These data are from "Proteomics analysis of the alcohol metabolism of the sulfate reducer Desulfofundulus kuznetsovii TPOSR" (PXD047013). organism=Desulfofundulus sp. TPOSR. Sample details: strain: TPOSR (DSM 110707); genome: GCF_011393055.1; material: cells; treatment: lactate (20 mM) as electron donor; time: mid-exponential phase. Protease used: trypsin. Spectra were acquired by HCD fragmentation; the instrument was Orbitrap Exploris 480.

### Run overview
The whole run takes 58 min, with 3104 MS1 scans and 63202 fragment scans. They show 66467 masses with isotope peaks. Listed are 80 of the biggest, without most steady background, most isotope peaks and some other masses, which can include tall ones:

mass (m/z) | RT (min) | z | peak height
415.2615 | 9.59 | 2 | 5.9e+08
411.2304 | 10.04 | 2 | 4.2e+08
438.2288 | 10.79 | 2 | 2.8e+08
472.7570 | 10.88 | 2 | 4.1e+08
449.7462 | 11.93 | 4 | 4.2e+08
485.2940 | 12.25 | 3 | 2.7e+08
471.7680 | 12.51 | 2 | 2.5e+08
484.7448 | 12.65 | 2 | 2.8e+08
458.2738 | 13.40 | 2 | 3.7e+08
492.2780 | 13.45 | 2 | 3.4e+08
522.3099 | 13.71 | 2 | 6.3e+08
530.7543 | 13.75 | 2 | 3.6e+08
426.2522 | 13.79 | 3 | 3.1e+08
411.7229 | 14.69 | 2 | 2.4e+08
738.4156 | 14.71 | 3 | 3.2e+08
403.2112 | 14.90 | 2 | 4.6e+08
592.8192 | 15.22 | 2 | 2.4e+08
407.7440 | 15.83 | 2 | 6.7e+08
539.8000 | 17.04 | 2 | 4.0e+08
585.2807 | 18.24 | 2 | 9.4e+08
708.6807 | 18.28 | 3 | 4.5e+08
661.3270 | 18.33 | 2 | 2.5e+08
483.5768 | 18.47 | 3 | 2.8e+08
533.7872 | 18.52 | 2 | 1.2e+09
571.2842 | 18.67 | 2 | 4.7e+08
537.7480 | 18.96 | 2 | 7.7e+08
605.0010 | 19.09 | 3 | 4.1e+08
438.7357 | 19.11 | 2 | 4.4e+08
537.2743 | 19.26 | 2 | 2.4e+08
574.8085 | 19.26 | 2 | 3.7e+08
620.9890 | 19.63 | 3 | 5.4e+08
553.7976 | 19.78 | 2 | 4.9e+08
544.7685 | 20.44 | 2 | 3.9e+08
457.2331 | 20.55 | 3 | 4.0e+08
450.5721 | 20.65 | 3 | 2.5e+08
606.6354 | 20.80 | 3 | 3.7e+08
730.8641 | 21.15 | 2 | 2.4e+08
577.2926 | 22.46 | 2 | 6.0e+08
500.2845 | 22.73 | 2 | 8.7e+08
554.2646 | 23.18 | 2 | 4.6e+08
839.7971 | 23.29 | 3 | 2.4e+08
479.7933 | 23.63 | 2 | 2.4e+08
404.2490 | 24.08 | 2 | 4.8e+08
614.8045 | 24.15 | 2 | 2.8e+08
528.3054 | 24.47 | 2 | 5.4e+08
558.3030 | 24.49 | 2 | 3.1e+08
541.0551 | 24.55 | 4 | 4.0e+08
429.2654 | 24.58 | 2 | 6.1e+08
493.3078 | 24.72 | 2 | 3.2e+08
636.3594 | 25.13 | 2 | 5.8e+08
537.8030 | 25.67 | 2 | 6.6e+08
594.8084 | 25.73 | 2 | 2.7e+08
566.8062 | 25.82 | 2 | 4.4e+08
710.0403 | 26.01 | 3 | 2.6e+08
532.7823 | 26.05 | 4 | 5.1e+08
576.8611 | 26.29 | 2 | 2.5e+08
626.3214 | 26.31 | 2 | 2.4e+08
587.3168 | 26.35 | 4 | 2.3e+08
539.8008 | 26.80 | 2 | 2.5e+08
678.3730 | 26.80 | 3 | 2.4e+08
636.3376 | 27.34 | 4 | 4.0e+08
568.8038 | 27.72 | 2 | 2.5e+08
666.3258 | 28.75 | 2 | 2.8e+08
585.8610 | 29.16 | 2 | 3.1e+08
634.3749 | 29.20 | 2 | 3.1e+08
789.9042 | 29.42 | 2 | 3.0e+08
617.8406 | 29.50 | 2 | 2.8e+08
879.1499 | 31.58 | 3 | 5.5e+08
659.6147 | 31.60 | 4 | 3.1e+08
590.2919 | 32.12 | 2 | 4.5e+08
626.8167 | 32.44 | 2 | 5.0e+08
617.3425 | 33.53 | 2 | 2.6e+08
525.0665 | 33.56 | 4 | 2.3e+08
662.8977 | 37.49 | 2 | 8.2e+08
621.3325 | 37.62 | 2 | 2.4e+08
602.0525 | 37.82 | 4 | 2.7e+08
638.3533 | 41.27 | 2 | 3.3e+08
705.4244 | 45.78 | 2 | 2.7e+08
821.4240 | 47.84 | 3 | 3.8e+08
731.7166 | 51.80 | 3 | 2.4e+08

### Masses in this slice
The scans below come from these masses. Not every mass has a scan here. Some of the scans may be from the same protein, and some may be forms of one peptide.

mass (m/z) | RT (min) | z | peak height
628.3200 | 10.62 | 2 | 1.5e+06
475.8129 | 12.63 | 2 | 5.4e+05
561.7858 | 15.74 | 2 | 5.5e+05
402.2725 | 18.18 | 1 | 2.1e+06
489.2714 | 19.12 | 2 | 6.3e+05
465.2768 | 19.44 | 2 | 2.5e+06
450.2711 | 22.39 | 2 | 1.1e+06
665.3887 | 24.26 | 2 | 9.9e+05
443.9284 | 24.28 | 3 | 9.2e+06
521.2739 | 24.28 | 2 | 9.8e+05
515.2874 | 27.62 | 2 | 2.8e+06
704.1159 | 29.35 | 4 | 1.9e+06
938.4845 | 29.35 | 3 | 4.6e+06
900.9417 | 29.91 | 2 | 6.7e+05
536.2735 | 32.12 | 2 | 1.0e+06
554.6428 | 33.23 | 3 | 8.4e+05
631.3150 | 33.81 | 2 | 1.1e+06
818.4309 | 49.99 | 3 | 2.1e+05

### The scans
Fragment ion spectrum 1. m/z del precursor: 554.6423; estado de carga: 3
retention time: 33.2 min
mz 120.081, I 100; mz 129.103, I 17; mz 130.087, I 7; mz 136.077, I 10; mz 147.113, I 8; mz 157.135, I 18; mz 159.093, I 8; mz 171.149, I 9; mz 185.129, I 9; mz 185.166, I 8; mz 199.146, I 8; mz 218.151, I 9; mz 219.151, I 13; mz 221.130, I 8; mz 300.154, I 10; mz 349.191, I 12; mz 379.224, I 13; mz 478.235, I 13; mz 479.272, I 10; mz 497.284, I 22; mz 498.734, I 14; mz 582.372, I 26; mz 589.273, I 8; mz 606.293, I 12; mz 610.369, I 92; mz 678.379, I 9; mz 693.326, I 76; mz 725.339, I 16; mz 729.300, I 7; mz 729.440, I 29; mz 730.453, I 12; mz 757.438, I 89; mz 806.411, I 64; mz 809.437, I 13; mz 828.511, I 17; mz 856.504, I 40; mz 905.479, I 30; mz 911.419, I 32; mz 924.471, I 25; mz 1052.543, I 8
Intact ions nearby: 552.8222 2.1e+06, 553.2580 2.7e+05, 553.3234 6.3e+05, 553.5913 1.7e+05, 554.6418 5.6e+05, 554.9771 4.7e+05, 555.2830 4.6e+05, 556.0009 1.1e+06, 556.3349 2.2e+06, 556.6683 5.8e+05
Best match: RVGPSLFVLSQEMAK (99%)
From: DNA polymerase III subunit delta (SAMN02745219_00094, A0A1M6AC07, Desulfofundulus thermosubterraneus)
Ion assignments: 147.113 is y1, 218.151 is y2, 349.191 is y3, 478.235 is y4, 606.293 is y5, 693.326 is y6, 806.411 is y7, 905.479 is y8, 1052.543 is y9, 497.284 is b5, 610.369 is b6, 757.438 is b7, 379.224 is b7^2+, 856.504 is b8, 129.103 is y1-18, 130.087 is y1-17, 589.273 is y5-17, 479.272 is b5-18, 582.372 is a6, 729.440 is a7, 828.511 is a8, 120.081 is imm F

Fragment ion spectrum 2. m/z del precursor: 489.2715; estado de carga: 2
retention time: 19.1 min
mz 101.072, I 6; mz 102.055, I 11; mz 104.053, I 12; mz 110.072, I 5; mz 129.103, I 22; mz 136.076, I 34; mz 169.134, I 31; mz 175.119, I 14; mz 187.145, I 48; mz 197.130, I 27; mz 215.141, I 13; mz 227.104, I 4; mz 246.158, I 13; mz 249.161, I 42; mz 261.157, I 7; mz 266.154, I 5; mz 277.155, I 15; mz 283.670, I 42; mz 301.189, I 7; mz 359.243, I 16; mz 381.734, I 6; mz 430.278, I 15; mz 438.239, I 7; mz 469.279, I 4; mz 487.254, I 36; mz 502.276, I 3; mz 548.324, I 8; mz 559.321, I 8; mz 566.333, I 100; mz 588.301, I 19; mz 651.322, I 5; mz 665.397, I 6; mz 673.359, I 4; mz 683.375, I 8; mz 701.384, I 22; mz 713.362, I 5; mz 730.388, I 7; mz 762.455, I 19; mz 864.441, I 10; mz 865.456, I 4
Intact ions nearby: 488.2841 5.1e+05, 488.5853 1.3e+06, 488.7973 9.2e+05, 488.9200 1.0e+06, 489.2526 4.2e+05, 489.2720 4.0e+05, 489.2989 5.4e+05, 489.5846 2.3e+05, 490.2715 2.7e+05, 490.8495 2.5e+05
Best match: LYLTPENK (99%)
From: Flagellar biosynthesis protein FlhA (flhA, A0A1M6FVV8, Desulfofundulus thermosubterraneus)
Ion assignments: 261.157 is y2, 487.254 is y4, 588.301 is y5, 701.384 is y6, 864.441 is y7, 277.155 is b2, 129.103 is y1-18, 683.375 is y6-18, 249.161 is a2, 102.055 is imm E, 136.076 is imm Y
Probably co-isolated: MKELMTGNEAIAR, charge 3, m/z 488.59; its peaks: 175.119 is y1, 246.158 is y2, 359.243 is y3, 430.278 is y4, 559.321 is y5, 730.388 is y7

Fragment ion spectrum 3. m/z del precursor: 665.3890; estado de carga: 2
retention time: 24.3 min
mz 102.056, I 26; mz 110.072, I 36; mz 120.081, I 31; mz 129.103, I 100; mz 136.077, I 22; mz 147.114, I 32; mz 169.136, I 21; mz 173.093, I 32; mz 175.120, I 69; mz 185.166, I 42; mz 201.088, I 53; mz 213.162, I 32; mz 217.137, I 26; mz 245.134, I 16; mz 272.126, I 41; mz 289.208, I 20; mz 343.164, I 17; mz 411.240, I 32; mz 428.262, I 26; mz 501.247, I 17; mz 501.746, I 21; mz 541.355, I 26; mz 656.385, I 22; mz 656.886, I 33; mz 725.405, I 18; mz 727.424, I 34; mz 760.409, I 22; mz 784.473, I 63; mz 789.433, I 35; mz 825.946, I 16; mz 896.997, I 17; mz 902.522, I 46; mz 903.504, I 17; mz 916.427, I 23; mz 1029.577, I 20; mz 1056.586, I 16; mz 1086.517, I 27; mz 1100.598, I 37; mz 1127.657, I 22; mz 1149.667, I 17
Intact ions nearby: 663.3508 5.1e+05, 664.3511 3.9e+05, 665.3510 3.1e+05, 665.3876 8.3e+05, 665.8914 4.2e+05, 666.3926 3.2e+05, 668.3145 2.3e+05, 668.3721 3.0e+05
Best match: VLAYRGEIPGVR (90%)
From: Small ribosomal subunit protein uS14 (rpsZ, A0A1M6G9B6, Desulfofundulus thermosubterraneus)
Ion assignments: 175.120 is y1, 428.262 is y4, 541.355 is y5, 727.424 is y7, 213.162 is b2, 789.433 is b7, 902.522 is b8, 1056.586 is b10, 411.240 is y4-17, 1029.577 is y9-17, 1100.598 is y10-17, 185.166 is a2, 656.385 is precursor-18^2+, 656.886 is precursor-17^2+, 102.056 is imm E, 136.077 is imm Y

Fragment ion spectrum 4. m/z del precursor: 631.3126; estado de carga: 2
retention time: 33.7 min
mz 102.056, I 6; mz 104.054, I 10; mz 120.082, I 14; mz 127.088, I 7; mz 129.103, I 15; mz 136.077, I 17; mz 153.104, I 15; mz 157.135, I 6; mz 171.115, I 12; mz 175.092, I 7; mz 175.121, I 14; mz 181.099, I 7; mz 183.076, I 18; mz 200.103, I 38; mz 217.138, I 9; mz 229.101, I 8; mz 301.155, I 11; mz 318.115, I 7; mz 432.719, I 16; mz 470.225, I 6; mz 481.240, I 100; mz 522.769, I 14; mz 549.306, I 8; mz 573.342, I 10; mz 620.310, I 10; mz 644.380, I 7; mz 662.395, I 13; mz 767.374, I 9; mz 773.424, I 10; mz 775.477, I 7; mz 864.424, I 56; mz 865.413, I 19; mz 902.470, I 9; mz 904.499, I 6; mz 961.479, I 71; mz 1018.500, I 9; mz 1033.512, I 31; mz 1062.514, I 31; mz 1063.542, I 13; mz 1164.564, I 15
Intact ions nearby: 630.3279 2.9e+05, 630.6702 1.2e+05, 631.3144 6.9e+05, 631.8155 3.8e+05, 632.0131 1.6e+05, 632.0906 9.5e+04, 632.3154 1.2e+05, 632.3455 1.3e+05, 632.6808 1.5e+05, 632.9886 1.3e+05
Best match: AQTPPFMAGWR (99%)
From: DNA polymerase III subunit delta (SAMN02745219_00094, A0A1M6AC07, Desulfofundulus thermosubterraneus)
Ion assignments: 175.121 is y1, 620.310 is y5, 767.374 is y6, 864.424 is y7, 432.719 is y7^2+, 961.479 is y8, 481.240 is y8^2+, 1062.514 is y9, 200.103 is b2, 301.155 is b3, 522.769 is y9-18^2+, 183.076 is b2-17, 104.054 is imm M, 120.082 is imm F

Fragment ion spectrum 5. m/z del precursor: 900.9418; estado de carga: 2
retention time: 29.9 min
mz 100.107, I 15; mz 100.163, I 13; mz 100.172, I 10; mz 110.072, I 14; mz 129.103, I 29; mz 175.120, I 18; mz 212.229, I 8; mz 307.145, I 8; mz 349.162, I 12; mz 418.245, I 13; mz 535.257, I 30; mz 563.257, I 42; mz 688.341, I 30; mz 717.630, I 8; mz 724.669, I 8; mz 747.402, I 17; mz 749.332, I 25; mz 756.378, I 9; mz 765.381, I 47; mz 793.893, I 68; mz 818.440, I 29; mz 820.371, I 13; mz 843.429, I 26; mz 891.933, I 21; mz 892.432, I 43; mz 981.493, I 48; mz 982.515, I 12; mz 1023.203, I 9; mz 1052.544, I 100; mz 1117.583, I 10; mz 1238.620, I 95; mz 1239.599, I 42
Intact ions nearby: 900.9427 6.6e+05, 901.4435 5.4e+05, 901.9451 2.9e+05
Best match: DVGPGHWAYASIETAAR (99%)
From: FecR family protein (SAMN02745219_00178, A0A1M6AKB5, Desulfofundulus thermosubterraneus)
Ion assignments: 175.120 is y1, 418.245 is y4, 747.402 is y7, 818.440 is y8, 981.493 is y9, 1052.544 is y10, 1238.620 is y11, 688.341 is y12^2+, 765.381 is y14^2+, 793.893 is y15^2+, 843.429 is y16^2+, 563.257 is b6, 749.332 is b7, 820.371 is b8, 756.378 is y14-18^2+, 891.933 is precursor-18^2+, 892.432 is precursor-17^2+, 349.162 is int(GPGH), 110.072 is imm H

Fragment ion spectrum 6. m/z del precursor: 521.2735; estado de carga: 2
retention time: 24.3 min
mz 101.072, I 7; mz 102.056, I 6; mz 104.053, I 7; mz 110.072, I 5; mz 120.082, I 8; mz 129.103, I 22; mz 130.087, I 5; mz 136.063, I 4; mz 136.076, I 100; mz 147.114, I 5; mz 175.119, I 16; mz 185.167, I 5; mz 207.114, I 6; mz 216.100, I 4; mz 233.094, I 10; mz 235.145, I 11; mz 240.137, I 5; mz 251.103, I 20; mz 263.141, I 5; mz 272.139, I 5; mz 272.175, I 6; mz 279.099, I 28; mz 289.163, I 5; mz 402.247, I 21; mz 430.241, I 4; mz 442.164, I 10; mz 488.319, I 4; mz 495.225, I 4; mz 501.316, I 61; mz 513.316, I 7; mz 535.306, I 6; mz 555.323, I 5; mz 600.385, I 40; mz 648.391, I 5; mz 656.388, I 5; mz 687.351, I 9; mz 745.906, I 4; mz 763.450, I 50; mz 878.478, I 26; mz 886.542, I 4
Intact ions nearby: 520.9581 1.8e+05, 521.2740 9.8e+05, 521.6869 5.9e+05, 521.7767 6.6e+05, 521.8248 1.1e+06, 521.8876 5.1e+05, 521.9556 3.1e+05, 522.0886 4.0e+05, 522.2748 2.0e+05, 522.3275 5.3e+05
Best match: YDYVVINR (99%)
From: Guanylate kinase (gmk, A0A6N7IUQ8, Desulfofundulus thermobenzoicus)
Ion assignments: 175.119 is y1, 289.163 is y2, 402.247 is y3, 501.316 is y4, 600.385 is y5, 763.450 is y6, 878.478 is y7, 279.099 is b2, 442.164 is b3, 272.139 is y2-17, 251.103 is a2, 235.145 is int(YV-28), 263.141 is int(YV), 136.076 is imm Y

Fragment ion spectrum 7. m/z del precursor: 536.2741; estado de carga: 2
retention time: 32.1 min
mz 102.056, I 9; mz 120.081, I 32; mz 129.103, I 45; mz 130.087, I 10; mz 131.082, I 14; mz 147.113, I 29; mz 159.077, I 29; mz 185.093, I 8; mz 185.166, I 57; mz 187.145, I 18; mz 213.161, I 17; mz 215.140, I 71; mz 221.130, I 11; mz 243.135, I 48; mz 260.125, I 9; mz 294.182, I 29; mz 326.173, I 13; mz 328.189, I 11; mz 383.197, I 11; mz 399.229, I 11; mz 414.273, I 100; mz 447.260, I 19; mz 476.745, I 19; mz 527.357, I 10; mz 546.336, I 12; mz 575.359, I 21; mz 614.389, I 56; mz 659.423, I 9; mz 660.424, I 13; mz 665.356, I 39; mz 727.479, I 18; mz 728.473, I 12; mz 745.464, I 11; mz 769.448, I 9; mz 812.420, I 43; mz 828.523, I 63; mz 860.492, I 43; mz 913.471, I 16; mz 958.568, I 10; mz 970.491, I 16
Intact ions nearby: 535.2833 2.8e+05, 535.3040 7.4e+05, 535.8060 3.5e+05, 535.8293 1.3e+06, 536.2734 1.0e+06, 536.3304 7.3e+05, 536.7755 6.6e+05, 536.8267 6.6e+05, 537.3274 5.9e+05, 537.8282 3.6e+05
Best match: TGTFEEIFK (99%)
From: Tungstate transport system ATP-binding protein (SAMN02745219_01145, A0A1M6E8F4, Desulfofundulus thermosubterraneus)
Ion assignments: 147.113 is y1, 294.182 is y2, 665.356 is y5, 812.420 is y6, 913.471 is y7, 970.491 is y8, 159.077 is b2, 260.125 is b3, 129.103 is y1-18, 130.087 is y1-17, 476.745 is y8-18^2+, 131.082 is a2, 102.056 is imm E, 120.081 is imm F

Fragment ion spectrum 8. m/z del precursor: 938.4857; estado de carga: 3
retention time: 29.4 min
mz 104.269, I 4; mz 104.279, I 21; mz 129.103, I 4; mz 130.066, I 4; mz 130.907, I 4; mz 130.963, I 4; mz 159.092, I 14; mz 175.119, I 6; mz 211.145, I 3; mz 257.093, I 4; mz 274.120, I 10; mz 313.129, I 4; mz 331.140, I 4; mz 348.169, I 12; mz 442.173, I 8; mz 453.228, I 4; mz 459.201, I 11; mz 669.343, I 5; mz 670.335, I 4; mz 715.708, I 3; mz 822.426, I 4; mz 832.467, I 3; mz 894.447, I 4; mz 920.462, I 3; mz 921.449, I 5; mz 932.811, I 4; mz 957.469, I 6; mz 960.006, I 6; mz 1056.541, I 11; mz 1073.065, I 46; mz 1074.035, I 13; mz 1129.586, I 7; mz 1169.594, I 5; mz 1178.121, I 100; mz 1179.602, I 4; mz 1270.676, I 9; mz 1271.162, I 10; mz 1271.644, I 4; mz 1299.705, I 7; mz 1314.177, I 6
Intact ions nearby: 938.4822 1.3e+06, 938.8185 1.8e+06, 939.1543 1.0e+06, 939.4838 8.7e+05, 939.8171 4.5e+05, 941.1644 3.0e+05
Best match: WSGQPLPEVQRPVPADVPAGHWAYR (90%)
From: FecR family protein (SAMN02745219_00178, A0A1M6AKB5, Desulfofundulus thermosubterraneus)
Ion assignments: 175.119 is y1, 957.469 is y8, 1056.541 is y9, 670.335 is y12^2+, 960.006 is y17^2+, 1073.065 is y19^2+, 1129.586 is y20^2+, 1178.121 is y21^2+, 1270.676 is y23^2+, 1314.177 is y24^2+, 274.120 is b2, 331.140 is b3, 459.201 is b4, 669.343 is b6, 1169.594 is y21-17^2+, 313.129 is b3-18, 442.173 is b4-17, 920.462 is b17-17^2+, 932.811 is precursor-17^3+, 211.145 is int(PL), 159.092 is imm W

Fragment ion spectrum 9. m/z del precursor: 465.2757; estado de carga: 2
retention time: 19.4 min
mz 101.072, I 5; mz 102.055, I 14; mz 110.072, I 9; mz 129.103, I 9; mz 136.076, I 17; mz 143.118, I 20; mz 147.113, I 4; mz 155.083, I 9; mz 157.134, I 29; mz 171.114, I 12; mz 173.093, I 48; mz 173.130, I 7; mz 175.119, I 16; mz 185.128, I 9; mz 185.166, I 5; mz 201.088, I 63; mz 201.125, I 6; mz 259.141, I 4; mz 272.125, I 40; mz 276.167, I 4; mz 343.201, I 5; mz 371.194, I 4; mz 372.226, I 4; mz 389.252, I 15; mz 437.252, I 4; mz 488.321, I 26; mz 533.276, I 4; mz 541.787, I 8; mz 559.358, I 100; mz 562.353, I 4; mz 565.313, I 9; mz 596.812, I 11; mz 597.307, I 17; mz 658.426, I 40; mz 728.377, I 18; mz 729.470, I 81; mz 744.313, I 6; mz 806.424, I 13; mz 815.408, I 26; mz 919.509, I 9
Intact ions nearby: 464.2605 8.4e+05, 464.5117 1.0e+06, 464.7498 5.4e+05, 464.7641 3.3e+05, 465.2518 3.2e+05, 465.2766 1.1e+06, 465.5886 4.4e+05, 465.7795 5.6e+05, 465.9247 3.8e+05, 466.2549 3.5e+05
Best match: AEAVAVLTR (99%)
From: FecR family protein (SAMN02745219_00178, A0A1M6AKB5, Desulfofundulus thermosubterraneus)
Ion assignments: 175.119 is y1, 276.167 is y2, 389.252 is y3, 488.321 is y4, 559.358 is y5, 658.426 is y6, 729.470 is y7, 201.088 is b2, 272.125 is b3, 371.194 is b4, 259.141 is y2-17, 372.226 is y3-17, 173.093 is a2, 343.201 is a4, 143.118 is int(AV-28), 171.114 is int(AV), 102.055 is imm E

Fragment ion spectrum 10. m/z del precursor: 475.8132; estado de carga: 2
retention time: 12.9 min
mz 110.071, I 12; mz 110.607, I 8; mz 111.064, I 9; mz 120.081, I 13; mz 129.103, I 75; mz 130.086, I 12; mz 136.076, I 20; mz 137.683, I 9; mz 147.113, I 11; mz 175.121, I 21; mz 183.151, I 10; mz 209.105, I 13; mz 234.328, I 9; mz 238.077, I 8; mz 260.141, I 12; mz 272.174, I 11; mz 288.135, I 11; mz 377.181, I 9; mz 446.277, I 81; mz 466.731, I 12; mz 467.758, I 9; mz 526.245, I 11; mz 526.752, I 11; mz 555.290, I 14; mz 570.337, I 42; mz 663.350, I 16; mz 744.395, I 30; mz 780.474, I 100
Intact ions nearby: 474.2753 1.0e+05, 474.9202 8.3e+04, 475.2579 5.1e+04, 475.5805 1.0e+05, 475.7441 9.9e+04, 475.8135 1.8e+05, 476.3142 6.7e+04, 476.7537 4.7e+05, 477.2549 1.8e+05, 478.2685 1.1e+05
Best match: unknown

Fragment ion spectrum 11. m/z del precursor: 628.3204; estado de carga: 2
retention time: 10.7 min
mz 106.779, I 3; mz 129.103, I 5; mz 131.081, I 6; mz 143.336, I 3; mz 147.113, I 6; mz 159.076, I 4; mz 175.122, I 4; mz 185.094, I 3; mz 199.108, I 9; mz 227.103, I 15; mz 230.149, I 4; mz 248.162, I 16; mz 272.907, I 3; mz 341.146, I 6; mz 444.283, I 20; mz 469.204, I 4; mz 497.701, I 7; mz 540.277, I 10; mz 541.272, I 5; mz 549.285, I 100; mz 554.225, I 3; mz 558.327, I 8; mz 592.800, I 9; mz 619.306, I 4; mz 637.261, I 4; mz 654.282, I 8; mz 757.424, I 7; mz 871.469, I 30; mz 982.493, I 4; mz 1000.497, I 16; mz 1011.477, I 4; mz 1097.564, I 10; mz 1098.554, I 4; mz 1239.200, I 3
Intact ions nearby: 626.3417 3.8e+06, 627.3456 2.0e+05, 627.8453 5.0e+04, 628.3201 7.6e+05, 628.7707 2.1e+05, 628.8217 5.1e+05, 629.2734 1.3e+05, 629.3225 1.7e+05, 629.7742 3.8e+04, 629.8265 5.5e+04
Best match: ASPENQANPVTK (99%)
From: FecR family protein (SAMN02745219_00178, A0A1M6AKB5, Desulfofundulus thermosubterraneus)
Ion assignments: 147.113 is y1, 248.162 is y2, 444.283 is y4, 558.327 is y5, 757.424 is y7, 871.469 is y8, 1097.564 is y10, 549.285 is y10^2+, 592.800 is y11^2+, 159.076 is b2, 129.103 is y1-18, 230.149 is y2-18, 982.493 is y9-18, 540.277 is y10-18^2+, 131.081 is a2, 185.094 is int(SP), 199.108 is int(PE-28), 227.103 is int(PE), 341.146 is int(PEN), 469.204 is int(PENQ), 654.282 is int(PENQAN)

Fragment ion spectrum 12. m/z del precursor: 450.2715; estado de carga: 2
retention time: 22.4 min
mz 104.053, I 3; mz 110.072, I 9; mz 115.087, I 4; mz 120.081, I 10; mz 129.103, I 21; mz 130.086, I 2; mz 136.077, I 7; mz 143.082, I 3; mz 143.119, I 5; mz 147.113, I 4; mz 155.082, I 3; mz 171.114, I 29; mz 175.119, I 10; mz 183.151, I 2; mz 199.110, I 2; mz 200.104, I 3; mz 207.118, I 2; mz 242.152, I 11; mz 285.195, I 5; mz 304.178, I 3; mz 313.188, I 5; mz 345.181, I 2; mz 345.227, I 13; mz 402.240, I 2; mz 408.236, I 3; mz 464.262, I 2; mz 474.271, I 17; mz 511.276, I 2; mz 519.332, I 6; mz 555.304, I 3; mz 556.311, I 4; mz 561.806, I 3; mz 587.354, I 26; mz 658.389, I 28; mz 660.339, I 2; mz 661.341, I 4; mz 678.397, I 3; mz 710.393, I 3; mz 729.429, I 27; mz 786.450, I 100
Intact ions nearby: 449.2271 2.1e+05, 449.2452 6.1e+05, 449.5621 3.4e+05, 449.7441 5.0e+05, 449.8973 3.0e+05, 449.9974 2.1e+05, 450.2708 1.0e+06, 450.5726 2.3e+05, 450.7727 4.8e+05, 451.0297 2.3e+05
Best match: IGAALEGIR (99%)
From: DNA polymerase III subunit delta (SAMN02745219_00094, A0A1M6AC07, Desulfofundulus thermosubterraneus)
Ion assignments: 175.119 is y1, 345.227 is y3, 474.271 is y4, 587.354 is y5, 658.389 is y6, 729.429 is y7, 786.450 is y8, 171.114 is b2, 242.152 is b3, 313.188 is b4, 143.119 is a2, 285.195 is a4, 115.087 is int(AA-28), 143.082 is int(AA), 200.104 is int(GAA)

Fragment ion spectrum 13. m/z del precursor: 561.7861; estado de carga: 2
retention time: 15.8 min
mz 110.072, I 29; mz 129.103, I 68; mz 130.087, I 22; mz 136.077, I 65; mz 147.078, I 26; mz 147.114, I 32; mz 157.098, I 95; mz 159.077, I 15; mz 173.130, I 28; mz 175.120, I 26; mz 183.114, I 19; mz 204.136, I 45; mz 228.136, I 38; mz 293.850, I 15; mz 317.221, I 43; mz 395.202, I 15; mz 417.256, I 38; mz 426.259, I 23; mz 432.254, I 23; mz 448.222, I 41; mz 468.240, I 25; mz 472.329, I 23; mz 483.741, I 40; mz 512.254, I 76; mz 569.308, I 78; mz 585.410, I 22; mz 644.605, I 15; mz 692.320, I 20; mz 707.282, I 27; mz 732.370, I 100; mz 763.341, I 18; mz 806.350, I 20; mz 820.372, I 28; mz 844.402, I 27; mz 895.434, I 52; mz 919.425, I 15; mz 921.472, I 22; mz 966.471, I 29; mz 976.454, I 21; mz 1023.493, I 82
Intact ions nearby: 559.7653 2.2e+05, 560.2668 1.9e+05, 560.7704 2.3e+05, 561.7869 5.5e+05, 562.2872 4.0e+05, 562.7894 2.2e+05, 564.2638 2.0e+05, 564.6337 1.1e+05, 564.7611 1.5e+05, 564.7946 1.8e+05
Best match: VGAYYHDIGK (99%)
From: HD/PDEase domain-containing protein (SAMN02745219_00053, A0A1M6A8J1, Desulfofundulus thermosubterraneus)
Ion assignments: 147.114 is y1, 204.136 is y2, 317.221 is y3, 432.254 is y4, 569.308 is y5, 732.370 is y6, 895.434 is y7, 448.222 is y7^2+, 966.471 is y8, 483.741 is y8^2+, 1023.493 is y9, 512.254 is y9^2+, 157.098 is b2, 228.136 is b3, 806.350 is b7, 919.425 is b8, 976.454 is b9, 130.087 is y1-17, 129.103 is a2, 110.072 is imm H, 136.077 is imm Y

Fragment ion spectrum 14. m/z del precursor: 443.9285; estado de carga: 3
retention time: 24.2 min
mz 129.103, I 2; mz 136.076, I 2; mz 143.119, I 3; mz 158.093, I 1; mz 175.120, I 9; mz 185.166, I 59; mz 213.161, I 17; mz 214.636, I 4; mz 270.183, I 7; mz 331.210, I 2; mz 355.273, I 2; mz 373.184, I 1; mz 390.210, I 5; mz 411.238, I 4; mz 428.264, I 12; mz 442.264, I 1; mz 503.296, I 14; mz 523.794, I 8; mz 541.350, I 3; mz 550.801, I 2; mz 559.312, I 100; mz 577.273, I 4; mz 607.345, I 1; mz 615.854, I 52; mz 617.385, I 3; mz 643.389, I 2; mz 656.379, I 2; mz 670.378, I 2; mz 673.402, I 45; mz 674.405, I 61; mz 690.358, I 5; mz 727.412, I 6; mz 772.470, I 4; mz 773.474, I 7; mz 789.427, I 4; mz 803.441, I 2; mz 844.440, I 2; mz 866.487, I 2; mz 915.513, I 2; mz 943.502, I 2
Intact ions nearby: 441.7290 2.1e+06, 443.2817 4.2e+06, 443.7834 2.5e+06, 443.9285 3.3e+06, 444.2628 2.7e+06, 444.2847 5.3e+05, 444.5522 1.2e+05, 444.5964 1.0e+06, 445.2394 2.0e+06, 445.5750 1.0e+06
The same neutral mass as scan 3, in a different charge state and at about the same time. Recurring here: scan 3's b2, b7, y1, y4, y5 and y7.
Best match: VLAYRGEIPGVR (99%)
From: Small ribosomal subunit protein uS14 (rpsZ, A0A1M6G9B6, Desulfofundulus thermosubterraneus)
Ion assignments: 175.120 is y1, 331.210 is y3, 428.264 is y4, 214.636 is y4^2+, 541.350 is y5, 727.412 is y7, 442.264 is y8^2+, 523.794 is y9^2+, 559.312 is y10^2+, 615.854 is y11^2+, 213.161 is b2, 789.427 is b7, 158.093 is y1-17, 411.238 is y4-17, 866.487 is y8-17, 550.801 is y10-17^2+, 607.345 is y11-17^2+, 185.166 is a2, 136.076 is imm Y
Probably co-isolated: LVGILTNR, charge 2, m/z 443.28; its peaks: 270.183 is b3, 390.210 is y3, 503.296 is y4, 673.402 is y6, 772.470 is y7

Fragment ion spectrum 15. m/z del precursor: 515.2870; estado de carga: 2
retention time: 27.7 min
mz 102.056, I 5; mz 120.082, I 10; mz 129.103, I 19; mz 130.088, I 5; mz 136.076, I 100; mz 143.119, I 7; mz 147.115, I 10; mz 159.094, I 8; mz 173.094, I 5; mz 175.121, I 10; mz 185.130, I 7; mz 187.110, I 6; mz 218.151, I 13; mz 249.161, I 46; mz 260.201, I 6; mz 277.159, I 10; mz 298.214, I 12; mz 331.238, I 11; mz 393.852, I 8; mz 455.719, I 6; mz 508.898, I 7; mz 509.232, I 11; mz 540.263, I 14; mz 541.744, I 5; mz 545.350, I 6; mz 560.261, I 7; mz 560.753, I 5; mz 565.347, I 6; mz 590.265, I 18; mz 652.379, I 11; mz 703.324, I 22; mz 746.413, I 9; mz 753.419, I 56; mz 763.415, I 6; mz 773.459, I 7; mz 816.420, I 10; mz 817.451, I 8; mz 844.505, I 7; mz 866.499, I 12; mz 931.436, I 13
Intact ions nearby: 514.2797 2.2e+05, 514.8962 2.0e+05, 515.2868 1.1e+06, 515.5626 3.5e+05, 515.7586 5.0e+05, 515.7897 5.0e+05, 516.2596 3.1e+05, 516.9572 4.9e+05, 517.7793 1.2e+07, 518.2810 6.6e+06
Best match: YLTSTGFLK (99%)
From: FecR family protein (SAMN02745219_00178, A0A1M6AKB5, Desulfofundulus thermosubterraneus)
Ion assignments: 147.115 is y1, 260.201 is y2, 565.347 is y5, 652.379 is y6, 753.419 is y7, 866.499 is y8, 277.159 is b2, 129.103 is y1-18, 130.088 is y1-17, 249.161 is a2, 120.082 is imm F, 136.076 is imm Y

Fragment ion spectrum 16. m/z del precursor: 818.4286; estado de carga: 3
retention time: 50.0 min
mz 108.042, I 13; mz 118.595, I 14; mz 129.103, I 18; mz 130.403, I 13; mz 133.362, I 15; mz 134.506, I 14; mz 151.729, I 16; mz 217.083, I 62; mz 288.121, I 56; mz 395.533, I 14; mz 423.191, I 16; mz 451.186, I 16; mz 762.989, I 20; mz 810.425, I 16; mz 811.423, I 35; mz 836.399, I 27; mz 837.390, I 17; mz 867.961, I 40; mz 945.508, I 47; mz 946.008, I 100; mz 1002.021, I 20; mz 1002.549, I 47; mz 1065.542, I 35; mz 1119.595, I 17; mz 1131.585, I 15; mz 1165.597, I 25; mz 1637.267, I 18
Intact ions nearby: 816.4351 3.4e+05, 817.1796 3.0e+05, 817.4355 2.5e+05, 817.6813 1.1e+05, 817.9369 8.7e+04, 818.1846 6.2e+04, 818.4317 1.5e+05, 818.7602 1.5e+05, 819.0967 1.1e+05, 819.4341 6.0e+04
Best match: SEAYIGVLIDDLVTKGTNEPYR (90%)
From: tRNA uridine 5-carboxymethylaminomethyl modification enzyme MnmG (mnmG, A0A1M6D2K8, Desulfofundulus thermosubterraneus)
Ion assignments: 836.399 is y7, 1065.542 is y9, 217.083 is b2, 288.121 is b3, 451.186 is b4, 945.508 is b18^2+, 423.191 is a4, 946.008 is b18^2+ isotope

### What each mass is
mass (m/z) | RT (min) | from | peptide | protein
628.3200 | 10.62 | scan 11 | ASPENQANPVTK | FecR family protein (A0A1M6AKB5)
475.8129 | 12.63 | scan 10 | no label | -
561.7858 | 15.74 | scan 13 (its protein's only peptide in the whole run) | VGAYYHDIGK | HD/PDEase domain-containing protein (A0A1M6A8J1) (rests on one peptide)
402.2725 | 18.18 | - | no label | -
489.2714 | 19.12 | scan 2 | LYLTPENK | flhA
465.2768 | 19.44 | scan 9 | AEAVAVLTR | FecR family protein (A0A1M6AKB5)
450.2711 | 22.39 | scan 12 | IGAALEGIR | DNA polymerase III subunit delta (A0A1M6AC07)
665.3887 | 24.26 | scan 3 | VLAYRGEIPGVR | rpsZ
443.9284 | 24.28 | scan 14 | VLAYRGEIPGVR | rpsZ
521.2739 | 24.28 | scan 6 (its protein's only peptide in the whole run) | YDYVVINR | gmk (rests on one peptide)
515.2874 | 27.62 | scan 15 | YLTSTGFLK | FecR family protein (A0A1M6AKB5)
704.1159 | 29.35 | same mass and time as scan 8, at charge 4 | WSGQPLPEVQRPVPADVPAGHWAYR | FecR family protein (A0A1M6AKB5)
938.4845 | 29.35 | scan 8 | WSGQPLPEVQRPVPADVPAGHWAYR | FecR family protein (A0A1M6AKB5)
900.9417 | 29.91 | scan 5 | DVGPGHWAYASIETAAR | FecR family protein (A0A1M6AKB5)
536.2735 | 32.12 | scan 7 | TGTFEEIFK | Tungstate transport system ATP-binding protein (A0A1M6E8F4)
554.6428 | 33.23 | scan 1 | RVGPSLFVLSQEMAK | DNA polymerase III subunit delta (A0A1M6AC07)
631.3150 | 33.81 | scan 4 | AQTPPFMAGWR | DNA polymerase III subunit delta (A0A1M6AC07)
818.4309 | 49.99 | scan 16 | SEAYIGVLIDDLVTKGTNEPYR | mnmG

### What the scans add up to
- Scans 1, 4 and 12: 3 peptides of DNA polymerase III subunit delta (SAMN02745219_00094, A0A1M6AC07, Desulfofundulus thermosubterraneus). These scans cover residues 68-78, 185-199 and 239-247 of its 350 residues.
- Scans 5, 8, 9, 11 and 15: 5 peptides of FecR family protein (SAMN02745219_00178, A0A1M6AKB5, Desulfofundulus thermosubterraneus). These scans cover residues 31-42, 63-71, 87-95, 111-127 and 157-181 of its 886 residues.